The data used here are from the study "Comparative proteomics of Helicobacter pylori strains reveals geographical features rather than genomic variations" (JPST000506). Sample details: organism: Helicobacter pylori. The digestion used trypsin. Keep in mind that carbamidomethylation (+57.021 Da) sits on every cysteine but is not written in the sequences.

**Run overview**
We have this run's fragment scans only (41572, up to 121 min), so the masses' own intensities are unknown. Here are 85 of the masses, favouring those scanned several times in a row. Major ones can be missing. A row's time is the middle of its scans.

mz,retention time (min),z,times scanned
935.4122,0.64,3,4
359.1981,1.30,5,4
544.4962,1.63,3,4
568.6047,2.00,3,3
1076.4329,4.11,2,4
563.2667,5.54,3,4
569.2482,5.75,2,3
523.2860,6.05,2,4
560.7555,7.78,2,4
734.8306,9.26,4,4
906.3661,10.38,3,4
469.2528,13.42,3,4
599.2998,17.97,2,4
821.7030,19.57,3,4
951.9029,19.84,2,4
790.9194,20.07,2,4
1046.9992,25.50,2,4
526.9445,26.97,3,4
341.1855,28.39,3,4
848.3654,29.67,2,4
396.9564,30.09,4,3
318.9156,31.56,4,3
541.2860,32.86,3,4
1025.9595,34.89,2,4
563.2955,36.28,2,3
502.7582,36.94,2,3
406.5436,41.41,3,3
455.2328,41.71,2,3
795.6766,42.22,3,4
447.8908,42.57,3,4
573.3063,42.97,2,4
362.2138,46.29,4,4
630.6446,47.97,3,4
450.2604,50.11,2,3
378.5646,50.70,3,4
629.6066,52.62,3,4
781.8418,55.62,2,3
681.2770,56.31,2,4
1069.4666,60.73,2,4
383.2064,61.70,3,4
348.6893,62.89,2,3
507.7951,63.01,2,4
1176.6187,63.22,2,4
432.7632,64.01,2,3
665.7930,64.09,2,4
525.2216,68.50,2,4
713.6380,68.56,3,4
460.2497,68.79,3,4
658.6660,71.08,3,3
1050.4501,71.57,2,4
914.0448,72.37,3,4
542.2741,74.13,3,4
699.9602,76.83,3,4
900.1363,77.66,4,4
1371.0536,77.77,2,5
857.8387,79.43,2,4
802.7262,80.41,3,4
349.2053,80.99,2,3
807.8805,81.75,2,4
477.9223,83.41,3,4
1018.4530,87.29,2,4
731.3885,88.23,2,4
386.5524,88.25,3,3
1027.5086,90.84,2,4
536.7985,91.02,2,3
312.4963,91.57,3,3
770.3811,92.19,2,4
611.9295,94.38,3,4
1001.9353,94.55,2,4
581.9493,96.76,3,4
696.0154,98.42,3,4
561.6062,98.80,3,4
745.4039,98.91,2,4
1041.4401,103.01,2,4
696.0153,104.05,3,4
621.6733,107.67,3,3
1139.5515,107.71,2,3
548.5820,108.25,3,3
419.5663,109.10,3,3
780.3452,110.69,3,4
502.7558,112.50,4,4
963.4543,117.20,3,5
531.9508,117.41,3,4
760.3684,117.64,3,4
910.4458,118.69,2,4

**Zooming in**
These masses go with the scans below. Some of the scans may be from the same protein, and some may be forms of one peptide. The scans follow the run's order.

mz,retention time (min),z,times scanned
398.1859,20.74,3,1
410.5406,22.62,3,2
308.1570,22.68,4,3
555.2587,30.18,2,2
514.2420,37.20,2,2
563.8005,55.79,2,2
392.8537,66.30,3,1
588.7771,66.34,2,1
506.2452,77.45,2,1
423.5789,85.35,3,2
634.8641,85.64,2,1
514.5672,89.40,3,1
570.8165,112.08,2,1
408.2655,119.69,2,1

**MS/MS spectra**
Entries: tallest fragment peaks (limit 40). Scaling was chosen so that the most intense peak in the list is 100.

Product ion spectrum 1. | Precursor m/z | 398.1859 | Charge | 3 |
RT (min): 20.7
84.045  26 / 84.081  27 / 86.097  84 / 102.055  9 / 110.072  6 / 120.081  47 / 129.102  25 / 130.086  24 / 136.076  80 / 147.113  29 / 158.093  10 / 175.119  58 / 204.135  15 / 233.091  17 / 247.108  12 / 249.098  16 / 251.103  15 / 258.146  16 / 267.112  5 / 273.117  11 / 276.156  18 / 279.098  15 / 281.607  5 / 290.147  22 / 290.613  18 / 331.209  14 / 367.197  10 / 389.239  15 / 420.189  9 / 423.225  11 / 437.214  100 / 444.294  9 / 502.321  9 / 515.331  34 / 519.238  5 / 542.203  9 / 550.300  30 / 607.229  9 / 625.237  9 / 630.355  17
Possible peptides:
1. EHM(ox)QTLFDR (99%)
From: Oxygen-independent coproporphyrinogen III oxidase (hemN, Q9ZLH0)
Labelled peaks: 437.214 is y3 | 86.097 is immonium L/I | 175.119 is y1 | 120.081 is immonium F | 550.300 is y4 | 84.045 is immonium E-H2O | 290.147 is y2 | 249.098 is b2-H2O | 273.117 is y2-NH3 | 158.093 is y1-NH3 | 625.237 is b5-H2O | 420.189 is y3-NH3 | 102.055 is a1 | 542.203 is b4 | 110.072 is immonium H | 267.112 is b2
Likely co-fragmented peptide: YDALGVR (2+), giving 279.098 is b2 | 331.209 is y3 | 444.294 is y4 | 515.331 is y5 | 630.355 is y6

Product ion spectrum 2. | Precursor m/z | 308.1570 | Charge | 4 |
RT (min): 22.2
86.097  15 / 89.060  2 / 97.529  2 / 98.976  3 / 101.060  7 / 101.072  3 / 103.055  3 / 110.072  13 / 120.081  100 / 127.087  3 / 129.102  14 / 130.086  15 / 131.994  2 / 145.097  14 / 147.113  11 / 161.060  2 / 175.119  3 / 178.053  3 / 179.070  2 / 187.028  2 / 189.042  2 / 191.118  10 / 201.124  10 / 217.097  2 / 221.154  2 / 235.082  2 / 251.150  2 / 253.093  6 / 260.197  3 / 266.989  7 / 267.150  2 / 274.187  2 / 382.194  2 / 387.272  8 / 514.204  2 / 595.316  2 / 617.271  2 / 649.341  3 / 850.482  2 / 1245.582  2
Possible peptides:
1. TAFFNHDHLK (90%)
From: a variant or close relative of Oxygen-independent coproporphyrinogen III oxidase (hemN, Q9ZLH0)
Labelled peaks: 120.081 is immonium F | 130.086 is y1-NH3 | 86.097 is immonium L/I | 129.102 is y1-H2O | 145.097 is a2 | 110.072 is immonium H | 147.113 is y1 | 253.093 is internal-HD | 649.341 is y5 | 260.197 is y2 | 382.194 is y6(2+) | 251.150 is internal-HL | 514.204 is internal-FNHD

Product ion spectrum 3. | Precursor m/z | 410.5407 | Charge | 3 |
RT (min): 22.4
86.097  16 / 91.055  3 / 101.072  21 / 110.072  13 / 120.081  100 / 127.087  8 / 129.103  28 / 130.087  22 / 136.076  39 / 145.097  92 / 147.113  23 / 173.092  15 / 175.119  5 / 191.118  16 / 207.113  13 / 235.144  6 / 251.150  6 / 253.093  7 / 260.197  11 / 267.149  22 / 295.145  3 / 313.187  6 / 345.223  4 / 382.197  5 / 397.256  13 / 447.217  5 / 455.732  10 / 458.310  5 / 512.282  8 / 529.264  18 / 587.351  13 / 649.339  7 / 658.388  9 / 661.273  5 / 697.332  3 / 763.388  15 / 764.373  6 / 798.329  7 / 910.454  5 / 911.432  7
Same neutral mass as scan 2, at another charge and at about the same time. Shared peaks include that scan's y1, y2, y5 and y6(2+).
Possible peptides:
1. TAFFNHDHLK (99%)
From: a variant or close relative of Oxygen-independent coproporphyrinogen III oxidase (hemN, Q9ZLH0)
Labelled peaks: 120.081 is immonium F | 145.097 is a2 | 129.103 is y1-H2O | 147.113 is y1 | 267.149 is internal-FF-CO | 130.087 is y1-NH3 | 529.264 is y8(2+) | 86.097 is immonium L/I | 173.092 is b2 | 763.388 is y6 | 110.072 is immonium H | 397.256 is y3 | 260.197 is y2 | 455.732 is y7(2+) | 512.282 is y4 | 253.093 is internal-HD | 649.339 is y5 | 251.150 is internal-HL | 447.217 is y7-NH3(2+) | 910.454 is y7 | 382.197 is y6(2+) | 295.145 is internal-FF

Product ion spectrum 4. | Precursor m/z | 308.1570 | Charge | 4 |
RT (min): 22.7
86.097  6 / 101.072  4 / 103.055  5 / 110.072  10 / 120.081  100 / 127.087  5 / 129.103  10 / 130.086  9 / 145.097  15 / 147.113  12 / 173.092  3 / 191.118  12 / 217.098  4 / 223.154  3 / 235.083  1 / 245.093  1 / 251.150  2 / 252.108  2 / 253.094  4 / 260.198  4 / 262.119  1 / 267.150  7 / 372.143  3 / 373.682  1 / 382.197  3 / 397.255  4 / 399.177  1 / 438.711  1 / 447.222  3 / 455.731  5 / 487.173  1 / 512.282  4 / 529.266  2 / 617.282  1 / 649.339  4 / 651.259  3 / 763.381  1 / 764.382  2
Same precursor as scan 2. Recurring here: scan 2's y1, y2, y5 and y6(2+).
Possible peptides:
1. TAFFNHDHLK (99%)
From: a variant or close relative of Oxygen-independent coproporphyrinogen III oxidase (hemN, Q9ZLH0)
Labelled peaks: 120.081 is immonium F | 145.097 is a2 | 147.113 is y1 | 129.103 is y1-H2O | 110.072 is immonium H | 130.086 is y1-NH3 | 86.097 is immonium L/I | 455.731 is y7(2+) | 397.255 is y3 | 253.094 is internal-HD | 649.339 is y5 | 512.282 is y4 | 260.198 is y2 | 382.197 is y6(2+) | 447.222 is y7-NH3(2+) | 173.092 is b2 | 223.154 is internal-HL-CO | 251.150 is internal-HL | 252.108 is internal-NH | 529.266 is y8(2+) | 763.381 is y6 | 399.177 is internal-FNH | 373.682 is y6-NH3(2+) | 262.119 is internal-FN

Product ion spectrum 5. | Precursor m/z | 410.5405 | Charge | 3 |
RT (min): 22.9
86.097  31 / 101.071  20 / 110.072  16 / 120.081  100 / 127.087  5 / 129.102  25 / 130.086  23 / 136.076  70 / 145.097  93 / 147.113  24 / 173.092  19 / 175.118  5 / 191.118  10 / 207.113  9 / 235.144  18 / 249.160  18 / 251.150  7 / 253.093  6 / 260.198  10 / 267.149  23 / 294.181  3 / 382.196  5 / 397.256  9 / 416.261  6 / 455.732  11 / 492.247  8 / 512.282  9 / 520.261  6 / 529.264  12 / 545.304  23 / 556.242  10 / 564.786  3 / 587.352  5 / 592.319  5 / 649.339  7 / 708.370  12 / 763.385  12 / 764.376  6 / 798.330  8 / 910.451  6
The same precursor as scan 3. The peaks in common include scan 3's y3, y4, y5, y6, y6(2+), y7, y7(2+) and y8(2+).
Possible peptides:
1. TAFFNHDHLK (99%)
From: a variant or close relative of Oxygen-independent coproporphyrinogen III oxidase (hemN, Q9ZLH0)
Labelled peaks: 120.081 is immonium F | 145.097 is a2 | 86.097 is immonium L/I | 129.102 is y1-H2O | 147.113 is y1 | 130.086 is y1-NH3 | 173.092 is b2 | 110.072 is immonium H | 529.264 is y8(2+) | 763.385 is y6 | 455.732 is y7(2+) | 260.198 is y2 | 512.282 is y4 | 397.256 is y3 | 649.339 is y5 | 251.150 is internal-HL | 520.261 is y8-H2O(2+) | 253.093 is internal-HD | 910.451 is y7 | 382.196 is y6(2+) | 564.786 is y9(2+)

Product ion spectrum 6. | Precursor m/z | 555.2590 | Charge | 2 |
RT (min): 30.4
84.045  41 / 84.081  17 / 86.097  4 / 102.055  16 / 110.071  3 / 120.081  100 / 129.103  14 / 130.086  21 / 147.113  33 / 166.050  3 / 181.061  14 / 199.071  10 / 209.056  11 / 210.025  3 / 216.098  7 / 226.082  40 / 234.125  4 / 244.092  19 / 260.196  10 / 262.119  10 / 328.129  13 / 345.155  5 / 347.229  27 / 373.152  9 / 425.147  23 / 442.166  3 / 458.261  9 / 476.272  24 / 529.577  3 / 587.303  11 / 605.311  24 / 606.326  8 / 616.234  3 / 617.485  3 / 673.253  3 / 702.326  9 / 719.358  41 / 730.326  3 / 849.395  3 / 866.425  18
Possible peptides:
1. ENFNEESLK (99%)
From: Oxygen-independent coproporphyrinogen III oxidase (hemN, Q9ZLH0)
Labelled peaks: 120.081 is immonium F | 84.045 is immonium E-H2O | 719.358 is y6 | 226.082 is b2-H2O | 147.113 is y1 | 347.229 is y3 | 605.311 is y5 | 476.272 is y4 | 130.086 is y1-NH3 | 244.092 is b2 | 866.425 is y7 | 84.081 is immonium K-NH3 | 102.055 is a1 | 129.103 is y1-H2O | 587.303 is y5-H2O | 262.119 is internal-NF | 260.196 is y2 | 458.261 is y4-H2O | 373.152 is b3-H2O | 702.326 is y6-NH3 | 216.098 is a2 | 86.097 is immonium L/I | 234.125 is internal-NF-CO | 849.395 is y7-NH3 | 616.234 is b5-H2O

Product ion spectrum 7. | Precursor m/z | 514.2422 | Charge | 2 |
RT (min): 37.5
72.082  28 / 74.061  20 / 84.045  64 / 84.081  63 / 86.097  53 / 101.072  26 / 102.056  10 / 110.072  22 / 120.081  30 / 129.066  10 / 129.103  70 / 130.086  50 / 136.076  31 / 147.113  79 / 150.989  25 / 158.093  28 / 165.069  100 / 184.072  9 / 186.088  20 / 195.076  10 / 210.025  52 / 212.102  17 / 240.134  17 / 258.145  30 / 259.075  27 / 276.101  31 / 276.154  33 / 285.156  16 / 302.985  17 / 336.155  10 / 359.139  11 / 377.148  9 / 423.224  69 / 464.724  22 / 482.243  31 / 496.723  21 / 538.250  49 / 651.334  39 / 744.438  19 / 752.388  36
Possible peptides:
1. M(ox)QTIDFEK (99%)
From: Oxygen-independent coproporphyrinogen III oxidase (hemN, Q9ZLH0)
Labelled peaks: 147.113 is y1 | 129.103 is y1-H2O | 423.224 is y3 | 84.045 is immonium E-H2O | 84.081 is immonium K-NH3 | 86.097 is immonium L/I | 130.086 is y1-NH3 | 538.250 is y4 | 651.334 is y5 | 752.388 is y6 | 276.154 is y2 | 276.101 is b2 | 482.243 is precursor-CH4SO(2+) | 120.081 is immonium F | 258.145 is y2-H2O | 259.075 is b2-NH3 | 101.072 is immonium Q | 74.061 is immonium T | 212.102 is b2-CH4SO | 359.139 is b3-H2O | 102.056 is immonium E | 377.148 is b3

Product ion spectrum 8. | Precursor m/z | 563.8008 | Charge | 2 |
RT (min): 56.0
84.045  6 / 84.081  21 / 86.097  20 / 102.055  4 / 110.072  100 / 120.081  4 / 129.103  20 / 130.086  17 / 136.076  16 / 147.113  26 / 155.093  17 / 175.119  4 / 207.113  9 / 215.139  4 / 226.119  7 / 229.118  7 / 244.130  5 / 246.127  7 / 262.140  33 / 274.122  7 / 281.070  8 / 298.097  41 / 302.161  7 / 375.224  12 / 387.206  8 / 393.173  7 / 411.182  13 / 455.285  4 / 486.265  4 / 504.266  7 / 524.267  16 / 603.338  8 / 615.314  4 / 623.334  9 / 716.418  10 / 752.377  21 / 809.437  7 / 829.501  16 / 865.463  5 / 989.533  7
Possible peptides:
1. (pyro)-QADEIIVLDK (35%)
2. (pyro)-QADIEIVLDK (5%)
The order of two neighbouring residues is in doubt.
From: Multidrug resistance protein (B0X41_04835, A0AB36KDF7), if the peptide is right
Labelled peaks for the first candidate: 262.140 is y2 | 147.113 is y1 | 752.377 is b7 | 84.081 is immonium K-NH3 | 129.103 is y1-H2O | 86.097 is immonium L/I | 130.086 is y1-NH3 | 829.501 is y7 | 375.224 is y3 | 84.045 is a1 | 865.463 is b8 | 244.130 is y2-H2O | 102.055 is immonium E | 455.285 is internal-EIIV

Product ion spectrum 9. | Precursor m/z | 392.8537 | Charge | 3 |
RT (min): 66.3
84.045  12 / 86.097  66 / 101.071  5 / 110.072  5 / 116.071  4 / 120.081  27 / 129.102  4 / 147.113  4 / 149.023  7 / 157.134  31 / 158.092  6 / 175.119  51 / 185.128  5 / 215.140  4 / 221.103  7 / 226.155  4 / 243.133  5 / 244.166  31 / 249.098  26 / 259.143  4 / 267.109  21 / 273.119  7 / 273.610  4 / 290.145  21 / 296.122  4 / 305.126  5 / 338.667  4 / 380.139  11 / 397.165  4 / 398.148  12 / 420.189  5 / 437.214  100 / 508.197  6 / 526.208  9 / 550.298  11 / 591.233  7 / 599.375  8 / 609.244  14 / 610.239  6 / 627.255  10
Compared with scan 1, this peptide measures about 16.00 Da lighter. Recurring here: that scan's b2, y1, y2, y3 and y4. Moved by the same mass: that scan's b4 to 526.208.
Possible peptides:
1. EHMQTLFDR (99%)
From: Oxygen-independent coproporphyrinogen III oxidase (hemN, Q9ZLH0)
Labelled peaks: 437.214 is y3 | 86.097 is immonium L/I | 175.119 is y1 | 120.081 is immonium F | 249.098 is b2-H2O | 267.109 is b2 | 290.145 is y2 | 609.244 is b5-H2O | 398.148 is b3 | 84.045 is immonium E-H2O | 550.298 is y4 | 380.139 is b3-H2O | 627.255 is b5 | 526.208 is b4 | 273.119 is y2-NH3 | 508.197 is b4-H2O | 158.092 is y1-NH3 | 420.189 is y3-NH3 | 101.071 is immonium Q | 110.072 is immonium H | 305.126 is b5-H2O(2+) | 215.140 is internal-TL | 397.165 is internal-HMQ

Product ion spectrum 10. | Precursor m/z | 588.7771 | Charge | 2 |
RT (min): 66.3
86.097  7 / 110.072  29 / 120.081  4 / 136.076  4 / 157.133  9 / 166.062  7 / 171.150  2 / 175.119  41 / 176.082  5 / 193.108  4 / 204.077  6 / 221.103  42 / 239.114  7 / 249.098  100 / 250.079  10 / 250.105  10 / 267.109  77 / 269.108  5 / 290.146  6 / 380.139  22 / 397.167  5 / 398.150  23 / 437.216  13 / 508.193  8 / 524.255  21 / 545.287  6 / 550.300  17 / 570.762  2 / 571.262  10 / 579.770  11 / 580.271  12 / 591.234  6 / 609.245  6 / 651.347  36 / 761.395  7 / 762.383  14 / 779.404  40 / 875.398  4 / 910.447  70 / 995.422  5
Same neutral mass as scan 9, in a different charge state and at about the same time. Recurring here: that scan's b2, b3, y1, y2, y3 and y4.
Possible peptides:
1. EHMQTLFDR (99%)
From: Oxygen-independent coproporphyrinogen III oxidase (hemN, Q9ZLH0)
Labelled peaks: 249.098 is b2-H2O | 267.109 is b2 | 910.447 is y7 | 175.119 is y1 | 779.404 is y6 | 651.347 is y5 | 110.072 is immonium H | 398.150 is b3 | 380.139 is b3-H2O | 524.255 is y8(2+) | 550.300 is y4 | 762.383 is y6-NH3 | 437.216 is y3 | 580.271 is precursor-H2O(2+) isotope | 579.770 is precursor-H2O(2+) | 508.193 is b4-H2O | 239.114 is a2 | 761.395 is y6-H2O | 86.097 is immonium L/I | 290.146 is y2 | 609.245 is b5-H2O | 397.167 is internal-HMQ | 269.108 is internal-HM | 120.081 is immonium F

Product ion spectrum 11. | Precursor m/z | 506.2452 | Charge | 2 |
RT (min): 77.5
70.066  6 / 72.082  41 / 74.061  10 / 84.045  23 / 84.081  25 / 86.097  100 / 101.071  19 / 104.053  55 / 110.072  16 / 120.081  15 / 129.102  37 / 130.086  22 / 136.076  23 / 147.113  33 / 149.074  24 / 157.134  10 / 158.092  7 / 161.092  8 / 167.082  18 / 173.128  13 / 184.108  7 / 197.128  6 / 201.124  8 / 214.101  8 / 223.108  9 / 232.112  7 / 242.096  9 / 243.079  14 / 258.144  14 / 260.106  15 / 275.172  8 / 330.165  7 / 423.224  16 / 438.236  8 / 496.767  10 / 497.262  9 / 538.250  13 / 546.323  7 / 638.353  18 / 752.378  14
Against scan 7, the neutral mass is about 15.99 Da lighter. Shared peaks include scan 7's y1, y3, y4 and y6. Shifted by that mass: scan 7's b2 to 260.106.
Possible peptides:
1. MQTIDFEK (99%)
From: Oxygen-independent coproporphyrinogen III oxidase (hemN, Q9ZLH0)
Labelled peaks: 86.097 is immonium L/I | 104.053 is immonium M | 129.102 is y1-H2O | 147.113 is y1 | 84.081 is immonium K-NH3 | 84.045 is immonium E-H2O | 130.086 is y1-NH3 | 101.071 is immonium Q | 423.224 is y3 | 120.081 is immonium F | 260.106 is b2 | 243.079 is b2-NH3 | 752.378 is y6 | 258.144 is y2-H2O | 538.250 is y4 | 74.061 is immonium T | 242.096 is b2-H2O | 232.112 is a2 | 330.165 is internal-TID

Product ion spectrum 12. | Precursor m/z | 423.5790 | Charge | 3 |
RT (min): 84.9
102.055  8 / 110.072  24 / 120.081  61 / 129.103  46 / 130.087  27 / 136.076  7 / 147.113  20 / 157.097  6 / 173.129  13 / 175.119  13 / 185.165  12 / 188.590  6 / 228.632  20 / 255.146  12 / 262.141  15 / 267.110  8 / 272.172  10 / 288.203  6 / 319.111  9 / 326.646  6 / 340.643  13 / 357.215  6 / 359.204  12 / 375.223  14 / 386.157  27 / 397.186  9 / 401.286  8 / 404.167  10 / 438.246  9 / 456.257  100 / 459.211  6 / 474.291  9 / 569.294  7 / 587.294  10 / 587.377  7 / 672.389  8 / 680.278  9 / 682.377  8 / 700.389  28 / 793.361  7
Possible peptides:
1. KIDETLLPSPR (99%)
From: Oxygen-independent coproporphyrinogen III oxidase (hemN, Q9ZLH0)
Labelled peaks: 456.257 is y4 | 700.389 is b6 | 228.632 is y4(2+) | 175.119 is y1 | 359.204 is y3 | 255.146 is y2-NH3 | 272.172 is y2 | 438.246 is y4-H2O | 682.377 is b6-H2O | 102.055 is immonium E | 672.389 is a6 | 569.294 is b5-H2O | 459.211 is internal-IDET | 357.215 is b3
Likely co-fragmented peptide: HEHFELVLDK (3+), giving 147.113 is y1 | 262.141 is y2 | 267.110 is b2 | 375.223 is y3 | 404.167 is b3 | 474.291 is y4 | 587.377 is y5 | 680.278 is b5 | 793.361 is b6

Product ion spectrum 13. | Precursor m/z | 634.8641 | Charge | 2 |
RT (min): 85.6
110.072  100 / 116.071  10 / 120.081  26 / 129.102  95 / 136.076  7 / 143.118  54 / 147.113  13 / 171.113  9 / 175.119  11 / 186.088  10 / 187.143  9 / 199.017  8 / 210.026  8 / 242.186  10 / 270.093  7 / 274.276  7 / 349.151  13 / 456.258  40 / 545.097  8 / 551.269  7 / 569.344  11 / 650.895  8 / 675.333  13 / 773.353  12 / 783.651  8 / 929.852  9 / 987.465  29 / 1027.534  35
Possible peptides:
1. KIDETLLPSPR (90%)
From: Oxygen-independent coproporphyrinogen III oxidase (hemN, Q9ZLH0)
Labelled peaks: 456.258 is y4 | 1027.534 is y9 | 175.119 is y1 | 569.344 is y5 | 242.186 is b2

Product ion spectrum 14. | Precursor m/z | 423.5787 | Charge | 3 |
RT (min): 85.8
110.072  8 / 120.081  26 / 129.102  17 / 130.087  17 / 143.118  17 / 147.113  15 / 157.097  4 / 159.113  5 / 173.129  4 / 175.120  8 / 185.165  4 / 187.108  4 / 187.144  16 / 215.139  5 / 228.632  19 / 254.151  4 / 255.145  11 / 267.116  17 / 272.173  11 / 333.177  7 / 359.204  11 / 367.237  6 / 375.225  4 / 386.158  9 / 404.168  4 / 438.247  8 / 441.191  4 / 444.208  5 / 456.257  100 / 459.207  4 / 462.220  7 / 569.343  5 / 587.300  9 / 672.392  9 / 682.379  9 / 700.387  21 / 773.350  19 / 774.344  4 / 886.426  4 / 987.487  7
The same neutral mass as scan 13, at another charge and at about the same time. Shared peaks include that scan's y1, y4 and y5.
Possible peptides:
1. KIDETLLPSPR (99%)
From: Oxygen-independent coproporphyrinogen III oxidase (hemN, Q9ZLH0)
Labelled peaks: 456.257 is y4 | 700.387 is b6 | 228.632 is y4(2+) | 187.144 is internal-TL-CO | 272.173 is y2 | 359.204 is y3 | 255.145 is y2-NH3 | 587.300 is b5 | 672.392 is a6 | 682.379 is b6-H2O | 438.247 is y4-H2O | 175.120 is y1 | 569.343 is y5 | 215.139 is internal-TL | 459.207 is internal-IDET

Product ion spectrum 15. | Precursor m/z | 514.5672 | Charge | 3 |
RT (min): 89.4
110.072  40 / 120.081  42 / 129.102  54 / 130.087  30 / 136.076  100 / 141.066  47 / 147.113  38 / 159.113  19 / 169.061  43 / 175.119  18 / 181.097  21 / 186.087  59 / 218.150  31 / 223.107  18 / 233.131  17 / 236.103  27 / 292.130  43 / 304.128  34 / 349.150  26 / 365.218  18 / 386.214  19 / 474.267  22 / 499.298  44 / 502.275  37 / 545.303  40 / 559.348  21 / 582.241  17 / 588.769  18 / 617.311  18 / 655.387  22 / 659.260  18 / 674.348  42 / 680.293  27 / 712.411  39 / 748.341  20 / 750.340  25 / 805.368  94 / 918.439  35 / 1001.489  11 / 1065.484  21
Possible peptides:
1. ANYQM(ox)IGMDHFAK (99%)
From: Oxygen-independent coproporphyrinogen III oxidase (hemN, Q9ZLH0)
Labelled peaks: 136.076 is immonium Y | 805.368 is y7 | 186.087 is b2 | 129.102 is y1-H2O | 292.130 is internal-YQ | 169.061 is b2-NH3 | 120.081 is immonium F | 110.072 is immonium H | 147.113 is y1 | 502.275 is y4 | 918.439 is y8 | 218.150 is y2 | 130.087 is y1-NH3 | 349.150 is b3 | 1065.484 is y9 | 748.341 is y6 | 617.311 is y5 | 588.769 is y10-NH3(2+) | 365.218 is y3 | 1001.489 is y9-CH4SO

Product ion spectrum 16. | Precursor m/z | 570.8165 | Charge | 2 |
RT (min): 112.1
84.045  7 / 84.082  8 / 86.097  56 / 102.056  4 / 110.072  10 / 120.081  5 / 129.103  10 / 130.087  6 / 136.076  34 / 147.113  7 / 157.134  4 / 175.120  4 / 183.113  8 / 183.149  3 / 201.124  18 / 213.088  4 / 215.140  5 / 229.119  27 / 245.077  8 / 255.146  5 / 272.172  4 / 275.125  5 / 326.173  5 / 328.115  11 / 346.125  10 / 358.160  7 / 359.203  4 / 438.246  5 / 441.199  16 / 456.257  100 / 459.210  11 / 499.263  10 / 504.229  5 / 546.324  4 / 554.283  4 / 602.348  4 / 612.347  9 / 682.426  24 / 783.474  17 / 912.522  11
Against scan 14, the neutral mass is about 128.10 Da lighter. The peaks in common include scan 14's y1, y2, y3 and y4. Moved by the same mass: scan 14's b5 to 459.210 (b4 here).
Possible peptides:
1. IDETLLPSPR (99%)
From: Oxygen-independent coproporphyrinogen III oxidase (hemN, Q9ZLH0)
Labelled peaks: 456.257 is y4 | 86.097 is immonium L/I | 229.119 is b2 | 682.426 is y6 | 201.124 is a2 | 783.474 is y7 | 441.199 is b4-H2O | 459.210 is b4 | 912.522 is y8 | 328.115 is internal-DET-H2O | 346.125 is internal-DET | 245.077 is internal-DE | 84.045 is immonium E-H2O | 358.160 is b3 | 255.146 is y2-NH3 | 215.140 is internal-TL | 438.246 is y4-H2O | 359.203 is y3 | 554.283 is b5-H2O | 175.120 is y1 | 272.172 is y2 | 102.056 is immonium E

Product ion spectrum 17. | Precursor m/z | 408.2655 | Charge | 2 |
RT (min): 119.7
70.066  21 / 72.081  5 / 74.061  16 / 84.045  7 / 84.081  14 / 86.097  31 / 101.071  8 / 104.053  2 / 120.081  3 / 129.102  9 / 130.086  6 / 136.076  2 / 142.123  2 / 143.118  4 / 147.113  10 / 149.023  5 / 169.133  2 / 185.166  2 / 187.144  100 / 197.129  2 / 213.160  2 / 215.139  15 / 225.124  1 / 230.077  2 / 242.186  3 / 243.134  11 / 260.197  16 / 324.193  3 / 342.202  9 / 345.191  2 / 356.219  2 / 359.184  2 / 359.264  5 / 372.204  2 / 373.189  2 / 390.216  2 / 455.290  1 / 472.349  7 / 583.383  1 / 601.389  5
Possible peptides:
1. TLELVLK (98%)
From: a variant or close relative of Oxygen-independent coproporphyrinogen III oxidase (hemN, Q9ZLH0)
Labelled peaks: 187.144 is a2 | 86.097 is immonium L/I | 74.061 is a1 | 260.197 is y2 | 215.139 is b2 | 84.081 is immonium K-NH3 | 243.134 is internal-LE | 147.113 is y1 | 129.102 is y1-H2O | 342.202 is internal-ELV | 84.045 is immonium E-H2O | 472.349 is y4 | 130.086 is y1-NH3 | 359.264 is y3 | 72.081 is immonium V | 601.389 is y5 | 324.193 is internal-ELV-H2O | 242.186 is y2-H2O | 197.129 is b2-H2O | 213.160 is internal-LV | 356.219 is internal-LEL | 185.166 is internal-LV-CO | 583.383 is y5-H2O | 225.124 is internal-LE-H2O | 455.290 is internal-LELV

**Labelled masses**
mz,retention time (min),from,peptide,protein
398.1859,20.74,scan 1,EHM(ox)QTLFDR,hemN
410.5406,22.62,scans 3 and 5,TAFFNHDHLK,a variant or close relative of hemN
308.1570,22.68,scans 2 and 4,TAFFNHDHLK,a variant or close relative of hemN
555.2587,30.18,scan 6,ENFNEESLK,hemN
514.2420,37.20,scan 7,M(ox)QTIDFEK,hemN
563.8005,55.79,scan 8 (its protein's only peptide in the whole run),(pyro)-QADEIIVLDK (only a guess),"Multidrug resistance protein (A0AB36KDF7), if the peptide is right (rests on one peptide)"
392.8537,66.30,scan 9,EHMQTLFDR,hemN
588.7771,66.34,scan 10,EHMQTLFDR,hemN
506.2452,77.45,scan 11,MQTIDFEK,hemN
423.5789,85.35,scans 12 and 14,KIDETLLPSPR,hemN
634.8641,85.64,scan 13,KIDETLLPSPR,hemN
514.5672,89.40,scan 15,ANYQM(ox)IGMDHFAK,hemN
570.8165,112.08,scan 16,IDETLLPSPR,hemN
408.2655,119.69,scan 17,TLELVLK,a variant or close relative of hemN

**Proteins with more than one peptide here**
- Scans 1, 2, 3, 4, 5, 6, 7, 9, 10, 11, 12, 13, 14, 15, 16 and 17: 8 peptides of Oxygen-independent coproporphyrinogen III oxidase (hemN, Q9ZLH0) or of its close relatives.